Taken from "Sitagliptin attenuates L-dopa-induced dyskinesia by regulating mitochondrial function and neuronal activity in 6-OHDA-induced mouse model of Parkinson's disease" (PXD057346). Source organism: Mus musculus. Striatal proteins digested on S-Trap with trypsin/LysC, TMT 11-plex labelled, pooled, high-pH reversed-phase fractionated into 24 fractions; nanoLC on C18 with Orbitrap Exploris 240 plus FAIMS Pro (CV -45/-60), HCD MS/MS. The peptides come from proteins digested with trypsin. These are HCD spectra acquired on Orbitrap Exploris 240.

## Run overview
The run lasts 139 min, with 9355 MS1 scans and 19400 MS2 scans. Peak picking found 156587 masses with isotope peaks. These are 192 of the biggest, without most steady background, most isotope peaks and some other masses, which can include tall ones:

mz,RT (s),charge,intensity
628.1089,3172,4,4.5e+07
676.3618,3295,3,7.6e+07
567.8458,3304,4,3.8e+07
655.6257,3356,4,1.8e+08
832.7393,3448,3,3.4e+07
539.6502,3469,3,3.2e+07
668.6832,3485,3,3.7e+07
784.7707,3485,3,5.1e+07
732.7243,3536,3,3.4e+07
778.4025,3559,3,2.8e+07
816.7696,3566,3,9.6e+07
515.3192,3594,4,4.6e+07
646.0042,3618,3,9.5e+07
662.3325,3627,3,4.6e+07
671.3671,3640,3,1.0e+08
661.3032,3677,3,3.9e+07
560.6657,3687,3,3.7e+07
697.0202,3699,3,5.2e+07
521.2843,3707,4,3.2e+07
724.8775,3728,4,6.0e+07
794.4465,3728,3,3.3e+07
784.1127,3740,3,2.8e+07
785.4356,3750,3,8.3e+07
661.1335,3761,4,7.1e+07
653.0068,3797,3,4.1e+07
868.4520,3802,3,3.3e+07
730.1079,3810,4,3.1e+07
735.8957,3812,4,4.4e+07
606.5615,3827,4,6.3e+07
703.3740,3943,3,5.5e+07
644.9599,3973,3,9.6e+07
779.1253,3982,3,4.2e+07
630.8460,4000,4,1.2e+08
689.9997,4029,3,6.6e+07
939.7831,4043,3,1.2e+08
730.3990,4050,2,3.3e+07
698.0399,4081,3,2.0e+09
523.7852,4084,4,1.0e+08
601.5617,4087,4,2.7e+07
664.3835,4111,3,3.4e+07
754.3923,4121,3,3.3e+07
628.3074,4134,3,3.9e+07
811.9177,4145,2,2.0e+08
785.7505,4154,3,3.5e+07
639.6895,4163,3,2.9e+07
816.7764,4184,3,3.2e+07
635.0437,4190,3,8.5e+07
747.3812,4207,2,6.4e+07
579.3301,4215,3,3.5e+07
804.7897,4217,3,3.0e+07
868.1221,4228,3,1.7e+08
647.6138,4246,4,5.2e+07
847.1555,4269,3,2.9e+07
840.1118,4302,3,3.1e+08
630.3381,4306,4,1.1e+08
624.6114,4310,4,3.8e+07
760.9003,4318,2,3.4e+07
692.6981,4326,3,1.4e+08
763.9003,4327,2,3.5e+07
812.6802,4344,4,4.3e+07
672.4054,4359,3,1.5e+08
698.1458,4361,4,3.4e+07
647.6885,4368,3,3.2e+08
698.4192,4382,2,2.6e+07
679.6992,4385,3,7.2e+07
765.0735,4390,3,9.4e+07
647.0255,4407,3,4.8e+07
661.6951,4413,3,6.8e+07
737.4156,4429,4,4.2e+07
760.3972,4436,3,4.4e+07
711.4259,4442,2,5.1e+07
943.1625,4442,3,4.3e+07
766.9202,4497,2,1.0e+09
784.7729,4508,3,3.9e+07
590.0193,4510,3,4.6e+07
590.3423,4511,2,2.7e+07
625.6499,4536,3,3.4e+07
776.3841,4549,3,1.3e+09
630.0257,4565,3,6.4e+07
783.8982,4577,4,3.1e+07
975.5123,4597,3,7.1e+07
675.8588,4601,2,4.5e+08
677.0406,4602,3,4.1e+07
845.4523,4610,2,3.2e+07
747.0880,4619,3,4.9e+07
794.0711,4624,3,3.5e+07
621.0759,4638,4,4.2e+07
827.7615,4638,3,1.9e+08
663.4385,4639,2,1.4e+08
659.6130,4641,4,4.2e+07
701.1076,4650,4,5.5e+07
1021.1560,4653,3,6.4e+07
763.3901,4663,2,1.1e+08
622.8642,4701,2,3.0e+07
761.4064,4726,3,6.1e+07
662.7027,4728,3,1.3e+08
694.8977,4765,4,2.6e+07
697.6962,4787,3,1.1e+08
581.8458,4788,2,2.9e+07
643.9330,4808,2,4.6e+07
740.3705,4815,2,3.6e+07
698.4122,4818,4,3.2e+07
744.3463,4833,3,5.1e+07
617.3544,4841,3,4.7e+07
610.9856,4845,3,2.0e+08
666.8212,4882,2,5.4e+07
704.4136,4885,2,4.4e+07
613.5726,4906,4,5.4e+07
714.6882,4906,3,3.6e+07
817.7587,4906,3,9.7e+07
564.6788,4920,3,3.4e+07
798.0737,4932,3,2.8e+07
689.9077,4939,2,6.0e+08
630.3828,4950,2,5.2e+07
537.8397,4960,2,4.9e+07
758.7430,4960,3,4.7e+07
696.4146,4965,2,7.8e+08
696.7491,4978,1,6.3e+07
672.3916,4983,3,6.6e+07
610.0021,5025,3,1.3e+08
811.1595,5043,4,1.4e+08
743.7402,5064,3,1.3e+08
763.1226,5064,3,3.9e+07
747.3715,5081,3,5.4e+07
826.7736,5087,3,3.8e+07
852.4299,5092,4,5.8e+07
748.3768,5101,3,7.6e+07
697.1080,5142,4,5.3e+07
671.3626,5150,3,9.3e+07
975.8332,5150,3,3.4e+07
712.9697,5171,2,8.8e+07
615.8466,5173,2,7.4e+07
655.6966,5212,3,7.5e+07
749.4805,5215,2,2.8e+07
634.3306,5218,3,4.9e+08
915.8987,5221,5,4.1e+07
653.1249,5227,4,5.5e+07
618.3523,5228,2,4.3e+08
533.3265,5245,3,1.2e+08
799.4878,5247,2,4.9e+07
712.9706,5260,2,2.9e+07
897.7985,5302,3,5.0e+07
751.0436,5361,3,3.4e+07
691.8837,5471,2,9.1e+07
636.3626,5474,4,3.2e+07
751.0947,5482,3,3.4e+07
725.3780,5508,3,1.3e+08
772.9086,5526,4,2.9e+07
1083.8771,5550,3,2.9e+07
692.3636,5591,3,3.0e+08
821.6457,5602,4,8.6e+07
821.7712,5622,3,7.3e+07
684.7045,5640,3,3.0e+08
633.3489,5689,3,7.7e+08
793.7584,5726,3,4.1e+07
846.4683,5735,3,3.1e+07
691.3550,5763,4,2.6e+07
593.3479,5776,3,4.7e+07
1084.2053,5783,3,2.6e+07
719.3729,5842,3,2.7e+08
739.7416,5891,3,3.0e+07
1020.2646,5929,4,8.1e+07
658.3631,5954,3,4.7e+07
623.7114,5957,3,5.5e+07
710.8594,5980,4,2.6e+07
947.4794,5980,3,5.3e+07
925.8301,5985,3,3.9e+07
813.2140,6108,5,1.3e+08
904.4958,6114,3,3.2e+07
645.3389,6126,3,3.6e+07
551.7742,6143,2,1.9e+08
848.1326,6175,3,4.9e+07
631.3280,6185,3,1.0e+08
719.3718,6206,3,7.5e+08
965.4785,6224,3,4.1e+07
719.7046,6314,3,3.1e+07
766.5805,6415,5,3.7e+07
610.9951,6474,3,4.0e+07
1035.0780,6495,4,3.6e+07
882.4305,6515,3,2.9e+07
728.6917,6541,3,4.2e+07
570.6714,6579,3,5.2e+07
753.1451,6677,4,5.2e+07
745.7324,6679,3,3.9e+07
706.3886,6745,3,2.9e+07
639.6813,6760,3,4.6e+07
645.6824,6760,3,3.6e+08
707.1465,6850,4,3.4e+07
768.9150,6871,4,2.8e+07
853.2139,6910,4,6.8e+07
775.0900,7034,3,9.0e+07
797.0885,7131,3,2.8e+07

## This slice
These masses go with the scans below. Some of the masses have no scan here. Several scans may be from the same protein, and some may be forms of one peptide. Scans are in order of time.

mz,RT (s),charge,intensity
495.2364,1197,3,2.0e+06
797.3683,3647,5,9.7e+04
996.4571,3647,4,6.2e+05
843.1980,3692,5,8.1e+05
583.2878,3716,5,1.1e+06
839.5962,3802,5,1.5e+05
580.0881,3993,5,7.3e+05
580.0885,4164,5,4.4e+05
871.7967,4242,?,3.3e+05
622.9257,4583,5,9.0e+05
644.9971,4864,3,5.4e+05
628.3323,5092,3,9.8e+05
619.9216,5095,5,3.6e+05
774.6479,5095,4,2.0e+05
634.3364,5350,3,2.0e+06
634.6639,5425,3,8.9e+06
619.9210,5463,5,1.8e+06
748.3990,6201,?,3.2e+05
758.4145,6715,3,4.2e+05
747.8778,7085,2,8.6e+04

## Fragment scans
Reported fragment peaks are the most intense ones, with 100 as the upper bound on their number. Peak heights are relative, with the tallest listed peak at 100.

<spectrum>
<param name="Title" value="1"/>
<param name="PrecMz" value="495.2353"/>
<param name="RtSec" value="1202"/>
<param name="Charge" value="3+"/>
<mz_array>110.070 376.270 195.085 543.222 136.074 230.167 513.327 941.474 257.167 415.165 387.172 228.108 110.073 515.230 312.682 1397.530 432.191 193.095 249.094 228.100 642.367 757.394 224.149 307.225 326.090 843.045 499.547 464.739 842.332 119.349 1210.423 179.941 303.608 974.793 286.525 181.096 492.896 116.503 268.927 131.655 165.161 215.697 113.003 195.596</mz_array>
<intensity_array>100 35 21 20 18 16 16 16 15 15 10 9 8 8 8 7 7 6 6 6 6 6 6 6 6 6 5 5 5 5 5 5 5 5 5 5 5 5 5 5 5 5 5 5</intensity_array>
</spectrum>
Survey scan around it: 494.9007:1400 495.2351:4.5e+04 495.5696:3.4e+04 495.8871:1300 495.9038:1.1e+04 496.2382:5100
Likeliest peptide: HGGYQPSDEHK[TMT6plex]
Probability: 99%
Peaks accounted for: 110.070 (immonium H), 136.074 (immonium Y), 195.085 (b2), 230.167 (whole tag), 257.167 (y2^2+), 312.682 (y3-H2O^2+), 376.270 (y1), 387.172 (a4), 415.165 (b4), 513.327 (y2), 515.230 (a5), 543.222 (b5), 642.367 (y3), 757.394 (y4), 842.332 (b8), 941.474 (y6)

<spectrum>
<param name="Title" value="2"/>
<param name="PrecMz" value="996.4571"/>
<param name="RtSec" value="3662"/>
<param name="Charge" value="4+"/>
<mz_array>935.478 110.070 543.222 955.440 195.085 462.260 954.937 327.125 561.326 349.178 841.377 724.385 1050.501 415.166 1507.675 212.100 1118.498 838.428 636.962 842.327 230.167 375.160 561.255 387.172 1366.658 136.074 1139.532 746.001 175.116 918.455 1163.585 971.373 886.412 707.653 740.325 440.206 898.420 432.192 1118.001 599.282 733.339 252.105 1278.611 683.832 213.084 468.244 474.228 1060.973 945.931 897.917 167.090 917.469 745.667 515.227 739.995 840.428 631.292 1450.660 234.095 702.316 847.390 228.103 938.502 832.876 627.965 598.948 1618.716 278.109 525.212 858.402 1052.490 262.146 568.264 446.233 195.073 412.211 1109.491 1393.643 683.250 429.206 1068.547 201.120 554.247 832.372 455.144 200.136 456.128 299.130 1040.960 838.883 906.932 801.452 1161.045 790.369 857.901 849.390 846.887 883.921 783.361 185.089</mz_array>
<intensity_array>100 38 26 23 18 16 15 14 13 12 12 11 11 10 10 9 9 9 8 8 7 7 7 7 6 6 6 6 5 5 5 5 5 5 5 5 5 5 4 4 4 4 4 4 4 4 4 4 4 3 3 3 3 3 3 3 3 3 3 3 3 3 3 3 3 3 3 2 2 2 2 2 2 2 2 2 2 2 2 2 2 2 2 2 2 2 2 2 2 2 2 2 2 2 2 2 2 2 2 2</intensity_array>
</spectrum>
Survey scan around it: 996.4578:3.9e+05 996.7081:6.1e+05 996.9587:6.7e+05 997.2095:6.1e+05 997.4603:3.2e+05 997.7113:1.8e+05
Relative to scan 1, the neutral mass is about 2499.12 Da heavier. Shared peaks include scan 1's b2, b4, b5 and b8.
Likeliest peptide: HGGYQPSDEHK[TMT6plex]TDLNPDNLQGGDDLDPNYVLSSR
Probability: 99%
Peaks accounted for: 110.070 (immonium H), 136.074 (immonium Y), 167.090 (a2), 175.116 (y1), 185.089 (internal-PS), 195.085 (b2), 201.120 (internal-LS), 212.100 (internal-NP), 213.084 (internal-PD), 230.167 (whole tag), 234.095 (b3-H2O), 252.105 (b3), 262.146 (y2), 278.109 (internal-NY), 327.125 (internal-NPD), 349.178 (y3), 375.160 (internal-PNY), 387.172 (a4), 415.166 (b4), 440.206 (internal-DLNP), 462.260 (y4), 468.244 (y8^2+), 474.228 (internal-PNYV), 515.227 (a5), 525.212 (b5-H2O), 543.222 (b5), 561.255 (b13^3+), 561.326 (y5), 568.264 (internal-PDNLQ), 598.948 (b14^3+), 599.282 (b14^3+ isotope), 631.292 (y11-NH3^2+), 636.962 (b15^3+), 707.653 (b17^3+), 724.385 (y6), 733.339 (b11^2+), 745.667 (b18^3+), 746.001 (b18^3+ isotope), 783.361 (b19^3+), 832.372 (b13-H2O^2+), 832.876 (b13-H2O^2+ isotope), 838.428 (y7), 841.377 (b13^2+), 842.327 (b8), 897.917 (b14^2+), 898.420 (b14^2+ isotope), 917.469 (y8-H2O), 918.455 (y8-NH3), 935.478 (y8), 945.931 (b15-H2O^2+), 954.937 (b15^2+), 955.440 (b15^2+ isotope), 971.373 (b9), 1050.501 (y9), 1060.973 (b17^2+), 1109.491 (b18-NH3^2+), 1118.001 (b18^2+), 1118.498 (b18^2+ isotope), 1163.585 (y10), 1278.611 (y11), 1393.643 (y12), 1450.660 (y13), 1507.675 (y14), 1618.716 (y15-NH3)

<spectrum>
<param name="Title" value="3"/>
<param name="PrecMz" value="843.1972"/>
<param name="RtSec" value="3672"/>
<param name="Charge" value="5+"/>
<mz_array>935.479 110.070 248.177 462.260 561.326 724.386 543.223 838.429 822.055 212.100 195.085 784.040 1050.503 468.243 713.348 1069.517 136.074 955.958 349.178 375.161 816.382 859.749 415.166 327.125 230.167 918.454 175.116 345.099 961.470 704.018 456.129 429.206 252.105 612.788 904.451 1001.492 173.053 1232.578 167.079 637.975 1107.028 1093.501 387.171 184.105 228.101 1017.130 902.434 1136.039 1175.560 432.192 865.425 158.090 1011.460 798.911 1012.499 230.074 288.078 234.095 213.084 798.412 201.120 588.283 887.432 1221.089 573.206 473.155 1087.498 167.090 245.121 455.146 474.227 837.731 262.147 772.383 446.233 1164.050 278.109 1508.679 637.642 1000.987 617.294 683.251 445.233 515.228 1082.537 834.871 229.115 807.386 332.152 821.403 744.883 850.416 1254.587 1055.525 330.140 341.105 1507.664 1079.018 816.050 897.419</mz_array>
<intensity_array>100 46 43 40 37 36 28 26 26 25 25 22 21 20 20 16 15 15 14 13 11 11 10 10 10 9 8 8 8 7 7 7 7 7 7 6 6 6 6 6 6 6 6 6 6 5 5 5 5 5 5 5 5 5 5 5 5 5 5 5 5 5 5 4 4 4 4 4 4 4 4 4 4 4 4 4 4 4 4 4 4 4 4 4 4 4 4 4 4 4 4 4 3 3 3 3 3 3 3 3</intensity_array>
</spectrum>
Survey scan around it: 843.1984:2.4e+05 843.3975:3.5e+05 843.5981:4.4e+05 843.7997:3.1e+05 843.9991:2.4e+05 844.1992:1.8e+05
Relative to scan 2, the neutral mass is about 229.15 Da heavier. The peaks in common include that scan's y3, y4, y5, y6, y7, y8, y8^2+ and y9. Shifted by that mass, divided by the ion's charge: that scan's b5 to 772.383, b13^2+ to 955.958, b13^3+ to 637.642, b14^2+ to 1012.499, b15^2+ to 1069.517.
Likeliest peptide: [TMT6plex]-HGGYQPSDEHK[TMT6plex]TDLNPDNLQGGDDLDPNYVLSSR
Probability: 99%
Peaks accounted for: 110.070 (immonium H), 136.074 (immonium Y), 158.090 (y1-NH3), 173.053 (internal-GD), 175.116 (y1), 184.105 (internal-NP-CO), 201.120 (internal-LS), 212.100 (internal-NP), 213.084 (internal-PD), 229.115 (internal-DL), 230.074 (internal-DN), 230.167 (whole tag), 245.121 (y2-NH3), 262.147 (y2), 278.109 (internal-NY), 288.078 (internal-GDD), 327.125 (internal-NPD), 332.152 (y3-NH3), 345.099 (internal-GGDD), 349.178 (y3), 375.161 (internal-PNY), 445.233 (y4-NH3), 462.260 (y4), 468.243 (y8^2+), 474.227 (internal-PNYV), 561.326 (y5), 637.642 (b13^3+), 637.975 (b13^3+ isotope), 713.348 (b15^3+), 724.386 (y6), 772.383 (b5), 784.040 (b17^3+), 821.403 (y7-NH3), 822.055 (b18^3+), 838.429 (y7), 859.749 (b19^3+), 902.434 (b20^3+), 918.454 (y8-NH3), 935.479 (y8), 955.958 (b13^2+), 1012.499 (b14^2+), 1017.130 (b24^3+), 1050.503 (y9), 1069.517 (b15^2+), 1175.560 (b17^2+), 1232.578 (b18^2+)

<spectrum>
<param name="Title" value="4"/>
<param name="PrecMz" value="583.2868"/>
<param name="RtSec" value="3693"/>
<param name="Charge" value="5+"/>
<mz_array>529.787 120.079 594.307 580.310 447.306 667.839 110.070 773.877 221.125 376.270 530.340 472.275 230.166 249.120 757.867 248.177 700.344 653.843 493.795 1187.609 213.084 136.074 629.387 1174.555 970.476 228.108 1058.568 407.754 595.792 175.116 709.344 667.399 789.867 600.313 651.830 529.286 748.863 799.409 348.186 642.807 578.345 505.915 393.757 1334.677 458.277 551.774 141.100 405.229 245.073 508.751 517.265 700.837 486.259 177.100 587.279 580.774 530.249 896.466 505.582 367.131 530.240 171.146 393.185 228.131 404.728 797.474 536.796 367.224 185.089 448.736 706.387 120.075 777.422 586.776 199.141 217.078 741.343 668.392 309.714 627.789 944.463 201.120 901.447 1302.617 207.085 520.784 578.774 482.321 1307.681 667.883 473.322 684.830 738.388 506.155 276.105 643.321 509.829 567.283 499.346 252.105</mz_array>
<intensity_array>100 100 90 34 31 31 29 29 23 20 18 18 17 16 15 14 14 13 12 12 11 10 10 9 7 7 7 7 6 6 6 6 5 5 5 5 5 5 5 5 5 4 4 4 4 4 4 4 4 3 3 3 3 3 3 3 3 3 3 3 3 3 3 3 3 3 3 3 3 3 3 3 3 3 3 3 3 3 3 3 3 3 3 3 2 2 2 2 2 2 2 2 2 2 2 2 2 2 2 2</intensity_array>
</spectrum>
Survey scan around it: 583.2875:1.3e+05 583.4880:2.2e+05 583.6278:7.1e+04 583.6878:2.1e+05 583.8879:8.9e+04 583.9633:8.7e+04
Likeliest peptide: [TMT6plex]-LRFPAEDEFPDLSSHN[Ammonia-loss]NHM[Oxidation]AK[TMT6plex]
Probability: 25%
Lower-ranked matches: [TMT6plex]-LRFPAEDEFPDLSSHNN[Ammonia-loss]HM[Oxidation]AK[TMT6plex] 25%; [TMT6plex]-LRFPAEDEFPDLSSH[Oxidation]N[Ammonia-loss]NHMAK[TMT6plex] 10%; [TMT6plex]-LRFPAEDEFPDLSSHN[Ammonia-loss]NH[Oxidation]MAK[TMT6plex] 10%
The fragments leave the site open.
Peaks accounted for (top candidate): 110.070 (immonium H), 120.079 (immonium F), 185.089 (internal-PD-CO), 201.120 (internal-LS), 213.084 (internal-PD), 217.078 (internal-ED-CO), 230.166 (whole tag), 245.073 (internal-ED), 252.105 (internal-NH), 376.270 (y1), 407.754 (b5^2+), 447.306 (y2), 472.275 (b6^2+), 482.321 (b2-NH3), 499.346 (b2), 520.784 (b7-H2O^2+), 529.787 (b7^2+), 530.340 (y3-CH4SO), 594.307 (b8^2+), 629.387 (b3-NH3), 667.399 (y4-CH4SO), 667.839 (b9^2+), 709.344 (y11-CH4SO^2+), 741.343 (y11^2+), 757.867 (y12-CH4SO^2+), 773.877 (b11^2+), 789.867 (y12^2+), 797.474 (b5-NH3), 1058.568 (b7), 1187.609 (b8), 1334.677 (b9)

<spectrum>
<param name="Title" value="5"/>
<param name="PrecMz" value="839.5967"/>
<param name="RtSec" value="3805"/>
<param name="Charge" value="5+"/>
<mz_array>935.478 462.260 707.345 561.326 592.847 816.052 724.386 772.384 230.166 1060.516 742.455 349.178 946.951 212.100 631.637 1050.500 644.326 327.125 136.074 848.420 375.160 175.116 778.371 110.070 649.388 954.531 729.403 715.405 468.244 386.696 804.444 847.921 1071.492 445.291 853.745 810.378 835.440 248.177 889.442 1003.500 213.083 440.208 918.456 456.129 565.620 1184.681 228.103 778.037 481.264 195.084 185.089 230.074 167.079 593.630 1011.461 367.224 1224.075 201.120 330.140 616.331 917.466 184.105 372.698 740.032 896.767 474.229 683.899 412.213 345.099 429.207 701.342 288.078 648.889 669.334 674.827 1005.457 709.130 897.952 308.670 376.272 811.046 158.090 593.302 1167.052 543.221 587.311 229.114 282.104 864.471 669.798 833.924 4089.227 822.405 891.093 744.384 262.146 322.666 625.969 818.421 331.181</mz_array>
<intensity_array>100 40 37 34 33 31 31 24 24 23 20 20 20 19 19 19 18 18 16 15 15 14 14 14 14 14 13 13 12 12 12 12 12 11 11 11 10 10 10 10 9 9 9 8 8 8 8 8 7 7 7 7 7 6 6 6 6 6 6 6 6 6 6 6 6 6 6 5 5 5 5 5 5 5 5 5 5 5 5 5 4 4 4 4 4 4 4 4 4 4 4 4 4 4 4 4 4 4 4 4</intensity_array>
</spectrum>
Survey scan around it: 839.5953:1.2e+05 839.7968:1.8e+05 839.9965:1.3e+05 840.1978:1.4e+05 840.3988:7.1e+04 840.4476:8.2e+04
Relative to scan 3, this peptide measures about 18.00 Da lighter. The peaks in common include scan 3's y2, y3, y4, y5, y6, y8, y8^2+ and y9. Shifted by that mass, divided by the ion's charge: that scan's b13^2+ to 946.951, b13^3+ to 631.637, b14^2+ to 1003.500, b15^2+ to 1060.516, b15^3+ to 707.345.
Likeliest peptide: [TMT6plex]-HGGYQPSDEHK[TMT6plex]T[Dehydrated]DLNPDNLQGGDDLDPNYVLSSR
Probability: 85%
Peaks accounted for: 110.070 (immonium H), 136.074 (immonium Y), 158.090 (y1-NH3), 167.079 (internal-PS-H2O), 175.116 (y1), 184.105 (internal-NP-CO), 185.089 (internal-PS), 201.120 (internal-LS), 212.100 (internal-NP), 213.083 (internal-PD), 229.114 (internal-DL), 230.074 (internal-DN), 230.166 (whole tag), 262.146 (y2), 288.078 (internal-GDD), 322.666 (b4^2+), 327.125 (internal-NPD), 345.099 (internal-GGDD), 349.178 (y3), 367.224 (b1), 375.160 (internal-PNY), 386.696 (b5^2+), 440.208 (internal-DLNP), 462.260 (y4), 468.244 (y8^2+), 474.229 (internal-PNYV), 481.264 (b3), 561.326 (y5), 565.620 (b11^3+), 587.311 (internal-PNYVL), 593.302 (b12^3+), 616.331 (a4), 631.637 (b13^3+), 644.326 (b4), 669.334 (b14^3+), 707.345 (b15^3+), 724.386 (y6), 744.384 (a5), 772.384 (b5), 778.037 (b17^3+), 778.371 (b17^3+ isotope), 816.052 (b18^3+), 847.921 (b11^2+), 848.420 (b11^2+ isotope), 853.745 (b19^3+), 889.442 (b12^2+), 917.466 (y8-H2O), 918.456 (y8-NH3), 935.478 (y8), 946.951 (b13^2+), 1003.500 (b14^2+), 1050.500 (y9), 1060.516 (b15^2+), 1071.492 (b8)

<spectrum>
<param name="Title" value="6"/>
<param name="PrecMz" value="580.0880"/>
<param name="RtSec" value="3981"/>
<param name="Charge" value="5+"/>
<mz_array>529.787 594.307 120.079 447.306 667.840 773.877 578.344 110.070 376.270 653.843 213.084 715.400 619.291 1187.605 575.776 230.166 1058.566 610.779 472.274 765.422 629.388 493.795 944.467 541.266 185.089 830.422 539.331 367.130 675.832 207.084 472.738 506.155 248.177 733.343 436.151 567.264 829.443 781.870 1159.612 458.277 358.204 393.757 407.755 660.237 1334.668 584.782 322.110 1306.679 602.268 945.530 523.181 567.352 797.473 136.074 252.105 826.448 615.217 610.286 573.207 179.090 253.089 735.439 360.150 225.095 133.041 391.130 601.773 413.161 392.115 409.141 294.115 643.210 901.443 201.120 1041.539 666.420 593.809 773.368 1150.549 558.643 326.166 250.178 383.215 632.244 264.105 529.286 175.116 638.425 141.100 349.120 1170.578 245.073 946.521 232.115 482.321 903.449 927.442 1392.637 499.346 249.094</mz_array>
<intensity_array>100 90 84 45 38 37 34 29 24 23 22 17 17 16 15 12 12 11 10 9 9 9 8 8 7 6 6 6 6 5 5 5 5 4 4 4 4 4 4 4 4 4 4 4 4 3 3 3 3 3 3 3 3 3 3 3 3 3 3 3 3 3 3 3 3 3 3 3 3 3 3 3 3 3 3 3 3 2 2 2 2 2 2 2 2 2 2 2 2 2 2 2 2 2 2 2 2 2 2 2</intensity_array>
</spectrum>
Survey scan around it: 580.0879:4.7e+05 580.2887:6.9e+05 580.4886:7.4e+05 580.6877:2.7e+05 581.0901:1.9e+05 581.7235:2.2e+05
Likeliest peptide: [TMT6plex]-LRFPAEDEFPDLSSHN[Ammonia-loss]NHMAK[TMT6plex]
Probability: 70%
Peaks accounted for: 110.070 (immonium H), 120.079 (immonium F), 185.089 (internal-PD-CO), 201.120 (internal-LS), 207.084 (internal-SH-H2O), 213.084 (internal-PD), 225.095 (internal-SH), 230.166 (whole tag), 245.073 (internal-ED), 250.178 (b2^2+), 252.105 (internal-NH), 322.110 (internal-SHN[Ammonia-loss]), 326.166 (internal-PDL), 349.120 (internal-HN[Ammonia-loss]N), 358.204 (y4^2+), 360.150 (internal-FPD), 376.270 (y1), 407.755 (b5^2+), 409.141 (internal-SSHN[Ammonia-loss]), 413.161 (internal-PAED), 436.151 (internal-SHN[Ammonia-loss]N), 447.306 (y2), 472.274 (b6^2+), 482.321 (b2-NH3), 499.346 (b2), 529.787 (b7^2+), 567.264 (y8-NH3^2+), 575.776 (y8^2+), 578.344 (y3), 594.307 (b8^2+), 610.286 (y9-H2O^2+), 610.779 (y9-NH3^2+), 619.291 (y9^2+), 629.388 (b3-NH3), 667.840 (b9^2+), 675.832 (y10^2+), 715.400 (y4), 733.343 (y11^2+), 773.877 (b11^2+), 781.870 (y12^2+), 797.473 (b5-NH3), 829.443 (y5), 830.422 (b12^2+), 1041.539 (b7-NH3), 1058.566 (b7), 1150.549 (y8), 1159.612 (a8), 1170.578 (b8-NH3), 1187.605 (b8), 1306.679 (a9), 1334.668 (b9)

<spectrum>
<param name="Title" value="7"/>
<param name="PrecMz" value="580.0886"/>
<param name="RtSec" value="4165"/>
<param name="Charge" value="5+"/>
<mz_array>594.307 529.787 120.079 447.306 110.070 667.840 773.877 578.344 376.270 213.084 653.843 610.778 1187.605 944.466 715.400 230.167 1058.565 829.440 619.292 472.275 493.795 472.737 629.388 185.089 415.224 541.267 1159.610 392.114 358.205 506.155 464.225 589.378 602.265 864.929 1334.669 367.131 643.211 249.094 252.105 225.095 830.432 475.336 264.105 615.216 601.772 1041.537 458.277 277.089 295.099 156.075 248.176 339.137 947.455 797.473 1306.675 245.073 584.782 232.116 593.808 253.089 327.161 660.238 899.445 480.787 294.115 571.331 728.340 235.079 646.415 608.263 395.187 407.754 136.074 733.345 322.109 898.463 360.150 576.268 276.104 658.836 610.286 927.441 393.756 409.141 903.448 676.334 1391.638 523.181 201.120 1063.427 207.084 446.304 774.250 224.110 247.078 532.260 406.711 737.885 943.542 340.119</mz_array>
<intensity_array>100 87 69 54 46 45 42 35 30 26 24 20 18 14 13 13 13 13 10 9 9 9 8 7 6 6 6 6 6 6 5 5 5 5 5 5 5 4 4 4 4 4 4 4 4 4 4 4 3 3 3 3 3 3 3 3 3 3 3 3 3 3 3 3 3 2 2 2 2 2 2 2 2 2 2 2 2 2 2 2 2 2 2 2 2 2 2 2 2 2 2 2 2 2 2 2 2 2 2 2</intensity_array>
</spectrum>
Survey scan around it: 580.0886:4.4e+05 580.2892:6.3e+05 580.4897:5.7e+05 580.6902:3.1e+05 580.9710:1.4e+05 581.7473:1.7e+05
Likeliest peptide: [TMT6plex]-LRFPAEDEFPDLSSHN[Ammonia-loss]NHMAK[TMT6plex]
Probability: 70%
Peaks accounted for: 110.070 (immonium H), 120.079 (immonium F), 185.089 (internal-PD-CO), 201.120 (internal-LS), 207.084 (internal-HN[Ammonia-loss]-CO), 213.084 (internal-PD), 224.110 (internal-NH-CO), 225.095 (internal-SH), 230.167 (whole tag), 235.079 (internal-HN[Ammonia-loss]), 245.073 (internal-ED), 252.105 (internal-NH), 322.109 (internal-SHN[Ammonia-loss]), 358.205 (y4^2+), 360.150 (internal-FPD), 376.270 (y1), 406.711 (y5-NH3^2+), 407.754 (b5^2+), 409.141 (internal-SSHN[Ammonia-loss]), 415.224 (y5^2+), 447.306 (y2), 472.275 (b6^2+), 529.787 (b7^2+), 532.260 (y7^2+), 578.344 (y3), 594.307 (b8^2+), 610.286 (y9-H2O^2+), 610.778 (y9-NH3^2+), 619.292 (y9^2+), 629.388 (b3-NH3), 646.415 (b3), 658.836 (b9-H2O^2+), 667.840 (b9^2+), 715.400 (y4), 733.345 (y11^2+), 773.877 (b11^2+), 797.473 (b5-NH3), 829.440 (y5), 864.929 (b13-H2O^2+), 943.542 (b6), 1041.537 (b7-NH3), 1058.565 (b7), 1159.610 (a8), 1187.605 (b8), 1306.675 (a9), 1334.669 (b9)

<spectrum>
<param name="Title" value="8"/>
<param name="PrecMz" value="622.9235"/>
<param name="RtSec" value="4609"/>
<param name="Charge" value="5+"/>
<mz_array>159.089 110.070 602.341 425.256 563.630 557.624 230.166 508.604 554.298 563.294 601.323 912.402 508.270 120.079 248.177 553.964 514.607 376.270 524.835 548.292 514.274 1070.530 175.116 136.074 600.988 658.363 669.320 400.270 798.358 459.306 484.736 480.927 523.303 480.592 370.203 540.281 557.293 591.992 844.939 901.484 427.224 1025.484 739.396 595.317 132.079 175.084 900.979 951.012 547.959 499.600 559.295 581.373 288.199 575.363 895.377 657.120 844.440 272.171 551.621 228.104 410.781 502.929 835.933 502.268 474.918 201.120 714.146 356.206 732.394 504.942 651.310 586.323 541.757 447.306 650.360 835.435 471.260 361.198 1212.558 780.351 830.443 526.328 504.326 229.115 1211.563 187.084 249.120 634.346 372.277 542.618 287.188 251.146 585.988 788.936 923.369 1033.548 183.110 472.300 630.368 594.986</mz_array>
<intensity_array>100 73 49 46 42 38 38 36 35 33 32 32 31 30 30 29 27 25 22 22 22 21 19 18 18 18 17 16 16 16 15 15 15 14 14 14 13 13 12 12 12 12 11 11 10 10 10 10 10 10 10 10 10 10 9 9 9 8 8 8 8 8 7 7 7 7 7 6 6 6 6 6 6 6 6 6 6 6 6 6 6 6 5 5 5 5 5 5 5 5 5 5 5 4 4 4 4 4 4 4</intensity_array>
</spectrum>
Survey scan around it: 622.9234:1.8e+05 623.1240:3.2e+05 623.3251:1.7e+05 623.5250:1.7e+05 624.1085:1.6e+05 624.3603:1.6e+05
Likeliest peptide: [TMT6plex]-GIW[Oxidation]HNDNK[TMT6plex]TFLVWINEEDHLR
Probability: 90%
Peaks accounted for: 110.070 (immonium H), 120.079 (immonium F), 159.089 (immonium W), 175.116 (y1), 230.166 (whole tag), 249.120 (internal-TF), 251.146 (internal-HL), 287.188 (b1), 288.199 (y2), 361.198 (b4-H2O^2+), 370.203 (b4^2+), 372.277 (a2), 400.270 (b2), 425.256 (y3), 427.224 (b5^2+), 459.306 (internal-K[TMT6plex]T), 472.300 (internal-NK[TMT6plex]), 480.592 (b8^3+), 480.927 (b8^3+ isotope), 484.736 (b6^2+), 514.274 (b9^3+), 514.607 (b9^3+ isotope), 540.281 (y4), 541.757 (b7^2+), 563.294 (b10^3+), 563.630 (b10^3+ isotope), 600.988 (b11^3+), 601.323 (b11^3+ isotope), 602.341 (b3), 651.310 (y5-H2O), 669.320 (y5), 739.396 (b4), 780.351 (y6-H2O), 798.358 (y6), 835.435 (b5-H2O), 835.933 (b10-NH3^2+), 844.440 (b10^2+), 844.939 (b10^2+ isotope), 895.377 (y7-NH3), 900.979 (b11^2+), 901.484 (b11^2+ isotope), 912.402 (y7), 1025.484 (y8), 1211.563 (y9), 1212.558 (y9 isotope)

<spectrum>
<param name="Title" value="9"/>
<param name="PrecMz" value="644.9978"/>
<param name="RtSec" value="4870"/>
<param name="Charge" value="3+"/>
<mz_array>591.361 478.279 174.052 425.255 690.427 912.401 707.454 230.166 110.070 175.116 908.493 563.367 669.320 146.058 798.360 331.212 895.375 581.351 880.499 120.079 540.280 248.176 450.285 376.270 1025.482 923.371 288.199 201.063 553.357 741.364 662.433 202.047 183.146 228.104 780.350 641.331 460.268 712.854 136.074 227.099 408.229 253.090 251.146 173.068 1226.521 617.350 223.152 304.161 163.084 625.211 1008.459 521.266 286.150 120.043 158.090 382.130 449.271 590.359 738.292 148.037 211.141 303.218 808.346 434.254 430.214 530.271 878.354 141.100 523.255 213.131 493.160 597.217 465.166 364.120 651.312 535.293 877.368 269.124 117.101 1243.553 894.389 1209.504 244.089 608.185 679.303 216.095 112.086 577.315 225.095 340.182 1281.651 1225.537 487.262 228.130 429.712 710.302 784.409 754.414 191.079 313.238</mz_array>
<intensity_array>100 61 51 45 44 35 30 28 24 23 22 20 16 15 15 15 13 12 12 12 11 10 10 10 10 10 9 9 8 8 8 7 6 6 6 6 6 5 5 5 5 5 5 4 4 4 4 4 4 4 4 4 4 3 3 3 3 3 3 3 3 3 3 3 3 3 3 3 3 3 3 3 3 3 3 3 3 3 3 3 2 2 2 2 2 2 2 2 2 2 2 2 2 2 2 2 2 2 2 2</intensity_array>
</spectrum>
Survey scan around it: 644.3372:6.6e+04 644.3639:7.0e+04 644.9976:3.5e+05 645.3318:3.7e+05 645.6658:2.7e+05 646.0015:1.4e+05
Compared with scan 8, this peptide measures about 1177.61 Da lighter. Recurring here: scan 8's y1, y2, y3, y4, y5, y6, y7 and y8.
Likeliest peptide: [TMT6plex]-TFLVW[Dioxidation]INEEDHLR
Probability: 90%
Peaks accounted for: 110.070 (immonium H), 112.086 (immonium R-NH3), 120.079 (immonium F), 158.090 (y1-NH3), 175.116 (y1), 213.131 (y3^2+), 216.095 (internal-NE-CO), 223.152 (internal-HL-CO), 225.095 (internal-DH-CO), 228.130 (internal-IN), 230.166 (whole tag), 244.089 (internal-NE), 251.146 (internal-HL), 253.090 (internal-DH), 288.199 (y2), 303.218 (a1), 331.212 (b1), 364.120 (internal-EDH-H2O), 382.130 (internal-EDH), 408.229 (y3-NH3), 425.255 (y3), 450.285 (a2), 460.268 (b2-H2O), 478.279 (b2), 523.255 (y4-NH3), 540.280 (y4), 563.367 (a3), 591.361 (b3), 651.312 (y5-H2O), 662.433 (a4), 669.320 (y5), 690.427 (b4), 780.350 (y6-H2O), 798.360 (y6), 880.499 (a5), 894.389 (y7-H2O), 895.375 (y7-NH3), 908.493 (b5), 912.401 (y7), 1008.459 (y8-NH3), 1025.482 (y8), 1225.537 (y9-H2O), 1226.521 (y9-NH3), 1243.553 (y9)

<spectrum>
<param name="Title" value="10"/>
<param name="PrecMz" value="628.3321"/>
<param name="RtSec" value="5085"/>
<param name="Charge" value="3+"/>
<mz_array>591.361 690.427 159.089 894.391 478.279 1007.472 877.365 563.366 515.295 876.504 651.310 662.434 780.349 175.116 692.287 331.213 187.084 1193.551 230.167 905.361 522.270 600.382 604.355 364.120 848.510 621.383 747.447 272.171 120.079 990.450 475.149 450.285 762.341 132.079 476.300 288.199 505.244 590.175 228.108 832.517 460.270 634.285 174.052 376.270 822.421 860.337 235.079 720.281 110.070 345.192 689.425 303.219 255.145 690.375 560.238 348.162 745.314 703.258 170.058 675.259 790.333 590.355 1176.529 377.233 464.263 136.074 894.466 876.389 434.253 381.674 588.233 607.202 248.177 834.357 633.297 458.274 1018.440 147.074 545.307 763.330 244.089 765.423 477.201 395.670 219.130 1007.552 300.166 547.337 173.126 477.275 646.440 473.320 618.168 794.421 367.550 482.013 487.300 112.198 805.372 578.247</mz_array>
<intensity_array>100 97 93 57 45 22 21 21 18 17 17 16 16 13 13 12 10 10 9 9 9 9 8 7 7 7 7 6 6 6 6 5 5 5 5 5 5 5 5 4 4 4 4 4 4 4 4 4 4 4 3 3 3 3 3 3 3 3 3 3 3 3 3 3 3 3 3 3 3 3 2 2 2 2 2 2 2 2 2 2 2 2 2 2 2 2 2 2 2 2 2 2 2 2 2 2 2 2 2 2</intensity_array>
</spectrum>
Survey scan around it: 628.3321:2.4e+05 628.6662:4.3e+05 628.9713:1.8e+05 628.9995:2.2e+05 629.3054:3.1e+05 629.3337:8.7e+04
Against scan 9, this peptide measures about 50.00 Da lighter. The peaks in common include that scan's b1, b2, b3, b4, y1 and y2. Moved by the same mass: that scan's y9 to 1193.551.
Likeliest peptide: [TMT6plex]-TFLVWINEED[Dehydrated]HLR
Probability: 85%
Peaks accounted for: 110.070 (immonium H), 120.079 (immonium F), 159.089 (immonium W), 175.116 (y1), 230.167 (whole tag), 235.079 (internal-D[Dehydrated]H), 244.089 (internal-NE), 272.171 (internal-WI-CO), 288.199 (y2), 300.166 (internal-WI), 303.219 (a1), 331.213 (b1), 348.162 (internal-D[Dehydrated]HL), 364.120 (internal-ED[Dehydrated]H), 381.674 (y6-H2O^2+), 450.285 (a2), 460.270 (b2-H2O), 477.201 (internal-ED[Dehydrated]HL), 478.279 (b2), 505.244 (y4-NH3), 522.270 (y4), 563.366 (a3), 591.361 (b3), 633.297 (y5-H2O), 634.285 (y5-NH3), 651.310 (y5), 662.434 (a4), 690.427 (b4), 762.341 (y6-H2O), 763.330 (y6-NH3), 780.349 (y6), 848.510 (a5), 876.389 (y7-H2O), 876.504 (b5), 877.365 (y7-NH3), 894.391 (y7), 990.450 (y8-NH3), 1007.472 (y8), 1176.529 (y9-NH3), 1193.551 (y9)

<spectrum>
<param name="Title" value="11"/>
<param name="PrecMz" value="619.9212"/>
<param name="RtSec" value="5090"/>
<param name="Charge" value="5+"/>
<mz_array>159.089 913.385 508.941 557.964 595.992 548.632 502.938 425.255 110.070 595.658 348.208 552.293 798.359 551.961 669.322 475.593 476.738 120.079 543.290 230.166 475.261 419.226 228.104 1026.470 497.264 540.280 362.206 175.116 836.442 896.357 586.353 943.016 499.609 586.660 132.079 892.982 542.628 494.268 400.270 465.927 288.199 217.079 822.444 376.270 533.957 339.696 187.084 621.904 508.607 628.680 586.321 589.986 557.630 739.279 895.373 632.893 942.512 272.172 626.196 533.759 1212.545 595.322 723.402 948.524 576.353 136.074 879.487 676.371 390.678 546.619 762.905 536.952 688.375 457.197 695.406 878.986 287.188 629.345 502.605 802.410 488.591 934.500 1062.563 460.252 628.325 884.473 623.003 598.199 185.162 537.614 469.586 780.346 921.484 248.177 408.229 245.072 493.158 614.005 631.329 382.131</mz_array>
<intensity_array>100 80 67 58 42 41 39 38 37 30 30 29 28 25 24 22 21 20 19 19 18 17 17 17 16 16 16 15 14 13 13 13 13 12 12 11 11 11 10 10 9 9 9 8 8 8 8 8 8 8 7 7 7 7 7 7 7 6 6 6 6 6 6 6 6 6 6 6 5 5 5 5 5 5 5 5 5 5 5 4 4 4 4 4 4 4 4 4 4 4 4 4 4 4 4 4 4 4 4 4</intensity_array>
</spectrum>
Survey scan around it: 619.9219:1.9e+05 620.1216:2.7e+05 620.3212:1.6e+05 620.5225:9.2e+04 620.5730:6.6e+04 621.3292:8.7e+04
Against scan 8, the neutral mass is about 15.01 Da lighter. Shared peaks include that scan's b1, b2, y1, y2, y3, y4, y5 and y6.
Likeliest peptide: [TMT6plex]-GIWHNDNK[TMT6plex]TFLVWIN[Deamidated]EEDHLR
Probability: 90%
Peaks accounted for: 110.070 (immonium H), 120.079 (immonium F), 159.089 (immonium W), 175.116 (y1), 217.079 (internal-N[Deamidated]E-CO), 230.166 (whole tag), 245.072 (internal-N[Deamidated]E), 287.188 (b1), 288.199 (y2), 362.206 (b4^2+), 382.131 (internal-EDH), 390.678 (y6-H2O^2+), 400.270 (b2), 408.229 (y3-NH3), 419.226 (b5^2+), 425.255 (y3), 457.197 (y7^2+), 475.261 (b8^3+), 475.593 (b8^3+ isotope), 476.738 (b6^2+), 508.941 (b9^3+), 533.759 (b7^2+), 540.280 (y4), 557.964 (b10^3+), 595.658 (b11^3+), 595.992 (b11^3+ isotope), 628.680 (b12^3+), 669.322 (y5), 688.375 (internal-DNK[TMT6plex]T), 695.406 (a4), 723.402 (b4), 762.905 (b9^2+), 780.346 (y6-H2O), 798.359 (y6), 836.442 (b10^2+), 884.473 (b11-NH3^2+), 892.982 (b11^2+), 895.373 (y7-H2O), 896.357 (y7-NH3), 913.385 (y7), 942.512 (b12^2+), 943.016 (b12^2+ isotope), 1026.470 (y8), 1212.545 (y9)

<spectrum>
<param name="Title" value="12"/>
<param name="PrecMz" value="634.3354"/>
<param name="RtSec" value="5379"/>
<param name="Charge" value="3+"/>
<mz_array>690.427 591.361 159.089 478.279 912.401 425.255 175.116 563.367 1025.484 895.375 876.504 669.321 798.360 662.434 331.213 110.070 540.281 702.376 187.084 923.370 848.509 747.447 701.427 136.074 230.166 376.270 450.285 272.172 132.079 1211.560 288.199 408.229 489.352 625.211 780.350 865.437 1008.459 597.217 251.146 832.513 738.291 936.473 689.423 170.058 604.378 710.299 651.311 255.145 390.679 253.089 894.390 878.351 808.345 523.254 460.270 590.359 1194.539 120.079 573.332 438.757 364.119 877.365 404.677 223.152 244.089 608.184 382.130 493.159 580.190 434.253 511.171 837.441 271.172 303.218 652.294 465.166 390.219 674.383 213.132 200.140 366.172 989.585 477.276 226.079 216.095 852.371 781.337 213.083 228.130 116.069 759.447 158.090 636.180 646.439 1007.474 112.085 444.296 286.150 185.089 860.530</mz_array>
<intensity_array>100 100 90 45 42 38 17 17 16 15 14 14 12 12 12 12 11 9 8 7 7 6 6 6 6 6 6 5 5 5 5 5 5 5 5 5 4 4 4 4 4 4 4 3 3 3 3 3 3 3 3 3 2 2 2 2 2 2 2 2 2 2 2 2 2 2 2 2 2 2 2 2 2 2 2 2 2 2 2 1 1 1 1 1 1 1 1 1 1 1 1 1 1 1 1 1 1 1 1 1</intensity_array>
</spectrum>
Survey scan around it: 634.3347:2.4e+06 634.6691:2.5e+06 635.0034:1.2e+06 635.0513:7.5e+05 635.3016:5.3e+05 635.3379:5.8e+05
Against scan 10, this peptide measures about 18.01 Da heavier. Shared peaks include scan 10's b1, b2, b3, b4, b5, y1 and y2. Moved by the same mass: that scan's y4 to 540.281, y5 to 669.321, y6 to 798.360, y7 to 912.401, y8 to 1025.484.
Likeliest peptide: [TMT6plex]-TFLVWINEEDHLR
Probability: 99%
Peaks accounted for: 110.070 (immonium H), 112.085 (immonium R-NH3), 120.079 (immonium F), 158.090 (y1-NH3), 159.089 (immonium W), 175.116 (y1), 213.132 (y3^2+), 216.095 (internal-NE-CO), 223.152 (internal-HL-CO), 226.079 (internal-NE-H2O), 228.130 (internal-IN), 230.166 (whole tag), 244.089 (internal-NE), 251.146 (internal-HL), 253.089 (internal-DH), 271.172 (y2-NH3), 286.150 (internal-VW), 288.199 (y2), 303.218 (a1), 331.213 (b1), 364.119 (internal-EDH-H2O), 366.172 (internal-DHL), 382.130 (internal-EDH), 390.679 (y6-H2O^2+), 408.229 (y3-NH3), 425.255 (y3), 450.285 (a2), 460.270 (b2-H2O), 478.279 (b2), 511.171 (internal-EEDH), 523.254 (y4-NH3), 540.281 (y4), 563.367 (a3), 591.361 (b3), 651.311 (y5-H2O), 652.294 (y5-NH3), 662.434 (a4), 669.321 (y5), 690.427 (b4), 780.350 (y6-H2O), 781.337 (y6-NH3), 798.360 (y6), 848.509 (a5), 876.504 (b5), 894.390 (y7-H2O), 895.375 (y7-NH3), 912.401 (y7), 989.585 (b6), 1007.474 (y8-H2O), 1008.459 (y8-NH3), 1025.484 (y8), 1194.539 (y9-NH3), 1211.560 (y9)

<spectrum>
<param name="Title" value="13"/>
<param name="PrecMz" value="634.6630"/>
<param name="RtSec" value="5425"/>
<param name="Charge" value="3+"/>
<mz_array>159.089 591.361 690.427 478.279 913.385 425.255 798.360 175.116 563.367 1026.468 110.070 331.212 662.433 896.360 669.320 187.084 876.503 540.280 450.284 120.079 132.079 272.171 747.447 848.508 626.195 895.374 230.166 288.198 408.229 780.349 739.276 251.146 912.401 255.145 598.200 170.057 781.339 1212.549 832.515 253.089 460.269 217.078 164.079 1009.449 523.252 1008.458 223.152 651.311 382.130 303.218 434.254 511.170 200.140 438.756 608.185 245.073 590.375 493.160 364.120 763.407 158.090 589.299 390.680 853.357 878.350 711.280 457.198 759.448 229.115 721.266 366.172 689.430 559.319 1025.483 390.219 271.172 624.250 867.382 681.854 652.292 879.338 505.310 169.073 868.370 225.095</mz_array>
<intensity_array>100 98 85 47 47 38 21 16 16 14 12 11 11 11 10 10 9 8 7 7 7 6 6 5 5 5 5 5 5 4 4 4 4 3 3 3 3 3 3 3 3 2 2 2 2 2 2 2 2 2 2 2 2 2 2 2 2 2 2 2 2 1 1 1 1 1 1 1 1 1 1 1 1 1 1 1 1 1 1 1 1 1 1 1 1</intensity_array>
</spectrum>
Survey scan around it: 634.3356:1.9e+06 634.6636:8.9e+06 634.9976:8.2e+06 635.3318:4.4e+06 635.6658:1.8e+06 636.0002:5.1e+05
Relative to scan 12, the neutral mass is about 0.98 Da heavier. Recurring here: scan 12's b4, b5, y1, y2, y3, y4, y5 and y6. Moved by the same mass: scan 12's y7 to 913.385, y8 to 1026.468, y9 to 1212.549.
Likeliest peptide: [TMT6plex]-TFLVWIN[Deamidated]EEDHLR
Probability: 99%
Peaks accounted for: 110.070 (immonium H), 120.079 (immonium F), 158.090 (y1-NH3), 159.089 (immonium W), 175.116 (y1), 217.078 (internal-N[Deamidated]E-CO), 223.152 (internal-HL-CO), 225.095 (internal-DH-CO), 229.115 (internal-IN[Deamidated]), 230.166 (whole tag), 245.073 (internal-N[Deamidated]E), 251.146 (internal-HL), 253.089 (internal-DH), 271.172 (y2-NH3), 288.198 (y2), 303.218 (a1), 331.212 (b1), 364.120 (internal-EDH-H2O), 366.172 (internal-DHL), 382.130 (internal-EDH), 390.680 (y6-H2O^2+), 408.229 (y3-NH3), 425.255 (y3), 450.284 (a2), 457.198 (y7^2+), 460.269 (b2-H2O), 478.279 (b2), 511.170 (internal-EEDH), 523.252 (y4-NH3), 540.280 (y4), 563.367 (a3), 591.361 (b3), 651.311 (y5-H2O), 652.292 (y5-NH3), 662.433 (a4), 669.320 (y5), 690.427 (b4), 780.349 (y6-H2O), 781.339 (y6-NH3), 798.360 (y6), 848.508 (a5), 876.503 (b5), 895.374 (y7-H2O), 896.360 (y7-NH3), 913.385 (y7), 1008.458 (y8-H2O), 1009.449 (y8-NH3), 1026.468 (y8), 1212.549 (y9)

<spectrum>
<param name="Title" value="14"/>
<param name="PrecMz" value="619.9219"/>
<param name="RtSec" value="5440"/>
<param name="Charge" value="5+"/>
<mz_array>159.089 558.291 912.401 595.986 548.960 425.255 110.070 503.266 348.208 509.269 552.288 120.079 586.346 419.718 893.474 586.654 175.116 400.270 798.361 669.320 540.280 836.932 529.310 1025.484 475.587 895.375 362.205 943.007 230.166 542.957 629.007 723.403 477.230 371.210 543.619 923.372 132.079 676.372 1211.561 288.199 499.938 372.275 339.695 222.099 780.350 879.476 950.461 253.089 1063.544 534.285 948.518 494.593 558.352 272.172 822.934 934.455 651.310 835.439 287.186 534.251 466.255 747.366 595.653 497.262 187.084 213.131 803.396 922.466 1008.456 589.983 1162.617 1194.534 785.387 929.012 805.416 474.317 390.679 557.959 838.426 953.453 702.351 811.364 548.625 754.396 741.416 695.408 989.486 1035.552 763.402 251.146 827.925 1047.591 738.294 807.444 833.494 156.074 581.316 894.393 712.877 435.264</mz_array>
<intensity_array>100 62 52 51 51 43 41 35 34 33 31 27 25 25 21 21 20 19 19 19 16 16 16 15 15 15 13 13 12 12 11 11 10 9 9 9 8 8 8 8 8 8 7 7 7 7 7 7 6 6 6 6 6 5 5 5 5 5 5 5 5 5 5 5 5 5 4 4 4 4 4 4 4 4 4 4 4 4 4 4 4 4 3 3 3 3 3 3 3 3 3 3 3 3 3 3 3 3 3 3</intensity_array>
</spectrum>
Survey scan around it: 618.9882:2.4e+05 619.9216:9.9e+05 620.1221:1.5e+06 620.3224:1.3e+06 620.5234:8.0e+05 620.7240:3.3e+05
The same precursor as scan 11, but 6 min later. A modification may sit on another residue here, which would move the fragments between the two sites. Recurring here: that scan's b4, b4^2+, y1, y2, y3, y4, y5 and y6.
Likeliest peptide: [TMT6plex]-GIWHN[Deamidated]DNK[TMT6plex]TFLVWINEEDHLR
Probability: 99%
Peaks accounted for: 110.070 (immonium H), 120.079 (immonium F), 159.089 (immonium W), 175.116 (y1), 213.131 (y3^2+), 230.166 (whole tag), 251.146 (internal-HL), 253.089 (internal-HN[Deamidated]), 287.186 (b1), 288.199 (y2), 362.205 (b4^2+), 372.275 (a2), 390.679 (y6-H2O^2+), 400.270 (b2), 419.718 (b5^2+), 425.255 (y3), 475.587 (b8^3+), 477.230 (b6^2+), 509.269 (b9^3+), 534.251 (b7^2+), 540.280 (y4), 558.291 (b10^3+), 558.352 (a3), 586.346 (b3), 595.986 (b11^3+), 629.007 (b12^3+), 651.310 (y5-H2O), 669.320 (y5), 695.408 (a4), 702.351 (internal-N[Deamidated]DNK[TMT6plex]), 712.877 (b8^2+), 723.403 (b4), 754.396 (b9-H2O^2+), 763.402 (b9^2+), 780.350 (y6-H2O), 798.361 (y6), 827.925 (b10-H2O^2+), 836.932 (b10^2+), 838.426 (b5), 893.474 (b11^2+), 894.393 (y7-H2O), 895.375 (y7-NH3), 912.401 (y7), 943.007 (b12^2+), 953.453 (b6), 1008.456 (y8-NH3), 1025.484 (y8), 1063.544 (y15-NH3^2+), 1194.534 (y9-NH3), 1211.561 (y9)

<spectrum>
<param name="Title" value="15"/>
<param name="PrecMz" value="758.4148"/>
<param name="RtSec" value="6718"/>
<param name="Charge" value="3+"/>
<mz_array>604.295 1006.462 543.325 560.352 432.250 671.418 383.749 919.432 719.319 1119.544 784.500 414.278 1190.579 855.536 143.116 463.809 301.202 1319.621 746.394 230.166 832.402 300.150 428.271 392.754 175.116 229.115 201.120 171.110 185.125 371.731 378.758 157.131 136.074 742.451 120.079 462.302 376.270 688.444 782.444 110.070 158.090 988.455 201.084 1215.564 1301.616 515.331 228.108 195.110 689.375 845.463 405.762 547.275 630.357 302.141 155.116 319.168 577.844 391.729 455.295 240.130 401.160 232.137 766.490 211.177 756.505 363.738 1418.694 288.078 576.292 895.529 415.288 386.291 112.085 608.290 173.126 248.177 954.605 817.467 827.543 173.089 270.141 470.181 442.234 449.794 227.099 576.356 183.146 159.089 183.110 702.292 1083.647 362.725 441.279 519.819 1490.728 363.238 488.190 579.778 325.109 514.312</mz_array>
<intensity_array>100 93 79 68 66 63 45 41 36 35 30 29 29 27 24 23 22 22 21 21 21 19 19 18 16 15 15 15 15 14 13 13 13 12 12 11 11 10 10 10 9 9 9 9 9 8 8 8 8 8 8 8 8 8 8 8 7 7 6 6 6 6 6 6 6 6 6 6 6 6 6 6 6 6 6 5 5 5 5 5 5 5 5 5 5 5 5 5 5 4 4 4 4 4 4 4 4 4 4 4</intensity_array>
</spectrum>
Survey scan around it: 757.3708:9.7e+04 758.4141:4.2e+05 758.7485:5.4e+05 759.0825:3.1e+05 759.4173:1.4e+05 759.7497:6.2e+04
Likeliest peptide: AIEK[TMT6plex]LAVEALSSLDGDLSGR
Probability: 99%
Peaks accounted for: 112.085 (immonium R-NH3), 143.116 (internal-AV-CO), 157.131 (a2), 158.090 (y1-NH3), 171.110 (internal-AV), 173.089 (internal-EA-CO), 173.126 (internal-LS-CO), 175.116 (y1), 183.110 (internal-LS-H2O), 185.125 (b2), 201.084 (internal-EA), 201.120 (internal-LS), 229.115 (internal-VE), 230.166 (whole tag), 232.137 (y2), 288.078 (internal-DGD), 300.150 (internal-AVE), 302.141 (y3-NH3), 319.168 (y3), 383.749 (b5-H2O^2+), 392.754 (b5^2+), 401.160 (internal-LDGD), 428.271 (b6^2+), 432.250 (y4), 547.275 (y5), 577.844 (b9^2+), 604.295 (y6), 671.418 (b4), 702.292 (y7-NH3), 719.319 (y7), 756.505 (a5), 766.490 (b5-H2O), 784.500 (b5), 827.543 (a6), 832.402 (y8), 855.536 (b6), 919.432 (y9), 954.605 (b7), 988.455 (y10-H2O), 1006.462 (y10), 1083.647 (b8), 1119.544 (y11), 1190.579 (y12), 1301.616 (y13-H2O), 1319.621 (y13), 1418.694 (y14)

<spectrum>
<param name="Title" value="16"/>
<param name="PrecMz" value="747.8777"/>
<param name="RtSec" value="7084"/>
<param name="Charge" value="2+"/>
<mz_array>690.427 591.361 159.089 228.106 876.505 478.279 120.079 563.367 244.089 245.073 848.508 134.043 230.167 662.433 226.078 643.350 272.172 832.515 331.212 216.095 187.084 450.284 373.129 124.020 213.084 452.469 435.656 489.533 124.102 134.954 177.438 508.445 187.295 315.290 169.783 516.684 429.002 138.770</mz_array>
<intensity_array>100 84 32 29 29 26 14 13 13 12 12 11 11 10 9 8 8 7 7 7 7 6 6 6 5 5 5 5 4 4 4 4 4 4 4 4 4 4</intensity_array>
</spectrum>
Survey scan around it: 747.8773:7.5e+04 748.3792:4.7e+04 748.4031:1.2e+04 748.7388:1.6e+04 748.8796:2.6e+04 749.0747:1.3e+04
Relative to scan 12, the neutral mass is about 406.24 Da lighter. The peaks in common include scan 12's b1, b2, b3, b4 and b5.
Likeliest peptide: [TMT6plex]-TFLVWINEED
Probability: 99%
Peaks accounted for: 120.079 (immonium F), 134.043 (y1), 159.089 (immonium W), 216.095 (internal-NE-CO), 226.078 (internal-NE-H2O), 230.167 (whole tag), 244.089 (internal-NE), 245.073 (y2-H2O), 331.212 (b1), 373.129 (internal-NEE), 450.284 (a2), 478.279 (b2), 563.367 (a3), 591.361 (b3), 662.433 (a4), 690.427 (b4), 848.508 (a5), 876.505 (b5)

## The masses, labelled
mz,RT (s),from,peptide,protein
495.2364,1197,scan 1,HGGYQPSDEHK[TMT6plex],Ckb
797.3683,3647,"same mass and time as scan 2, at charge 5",HGGYQPSDEHK[TMT6plex]TDLNPDNLQGGDDLDPNYVLSSR,Ckb
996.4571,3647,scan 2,HGGYQPSDEHK[TMT6plex]TDLNPDNLQGGDDLDPNYVLSSR,Ckb
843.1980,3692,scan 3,[TMT6plex]-HGGYQPSDEHK[TMT6plex]TDLNPDNLQGGDDLDPNYVLSSR,Ckb
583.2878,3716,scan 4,[TMT6plex]-LRFPAEDEFPDLSSHN[Ammonia-loss]NHM[Oxidation]AK[TMT6plex] (only a guess),"Ckb, if the peptide is right"
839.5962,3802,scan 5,[TMT6plex]-HGGYQPSDEHK[TMT6plex]T[Dehydrated]DLNPDNLQGGDDLDPNYVLSSR,Ckb
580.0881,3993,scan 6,[TMT6plex]-LRFPAEDEFPDLSSHN[Ammonia-loss]NHMAK[TMT6plex] (uncertain),"Ckb, if the peptide is right"
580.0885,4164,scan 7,[TMT6plex]-LRFPAEDEFPDLSSHN[Ammonia-loss]NHMAK[TMT6plex] (uncertain),"Ckb, if the peptide is right"
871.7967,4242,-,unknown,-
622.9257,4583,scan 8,[TMT6plex]-GIW[Oxidation]HNDNK[TMT6plex]TFLVWINEEDHLR,Ckb
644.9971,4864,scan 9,[TMT6plex]-TFLVW[Dioxidation]INEEDHLR,Ckb
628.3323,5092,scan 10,[TMT6plex]-TFLVWINEED[Dehydrated]HLR,Ckb
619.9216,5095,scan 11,[TMT6plex]-GIWHNDNK[TMT6plex]TFLVWIN[Deamidated]EEDHLR,Ckb
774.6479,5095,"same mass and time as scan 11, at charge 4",[TMT6plex]-GIWHNDNK[TMT6plex]TFLVWIN[Deamidated]EEDHLR,Ckb
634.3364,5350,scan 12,[TMT6plex]-TFLVWINEEDHLR,Ckb
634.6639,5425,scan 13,[TMT6plex]-TFLVWIN[Deamidated]EEDHLR,Ckb
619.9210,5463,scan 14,[TMT6plex]-GIWHN[Deamidated]DNK[TMT6plex]TFLVWINEEDHLR,Ckb
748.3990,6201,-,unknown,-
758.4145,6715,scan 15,AIEK[TMT6plex]LAVEALSSLDGDLSGR,Ckb
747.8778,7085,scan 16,[TMT6plex]-TFLVWINEED,Ckb

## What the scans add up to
- Scans 1, 2, 3, 5, 8, 9, 10, 11, 12, 13, 14, 15 and 16: 6 peptides of Creatine kinase B-type (Ckb, Q04447). These scans cover residues 97-130, 153-172 and 216-236 of its 381 residues. Scans 4, 6 and 7 may belong here too.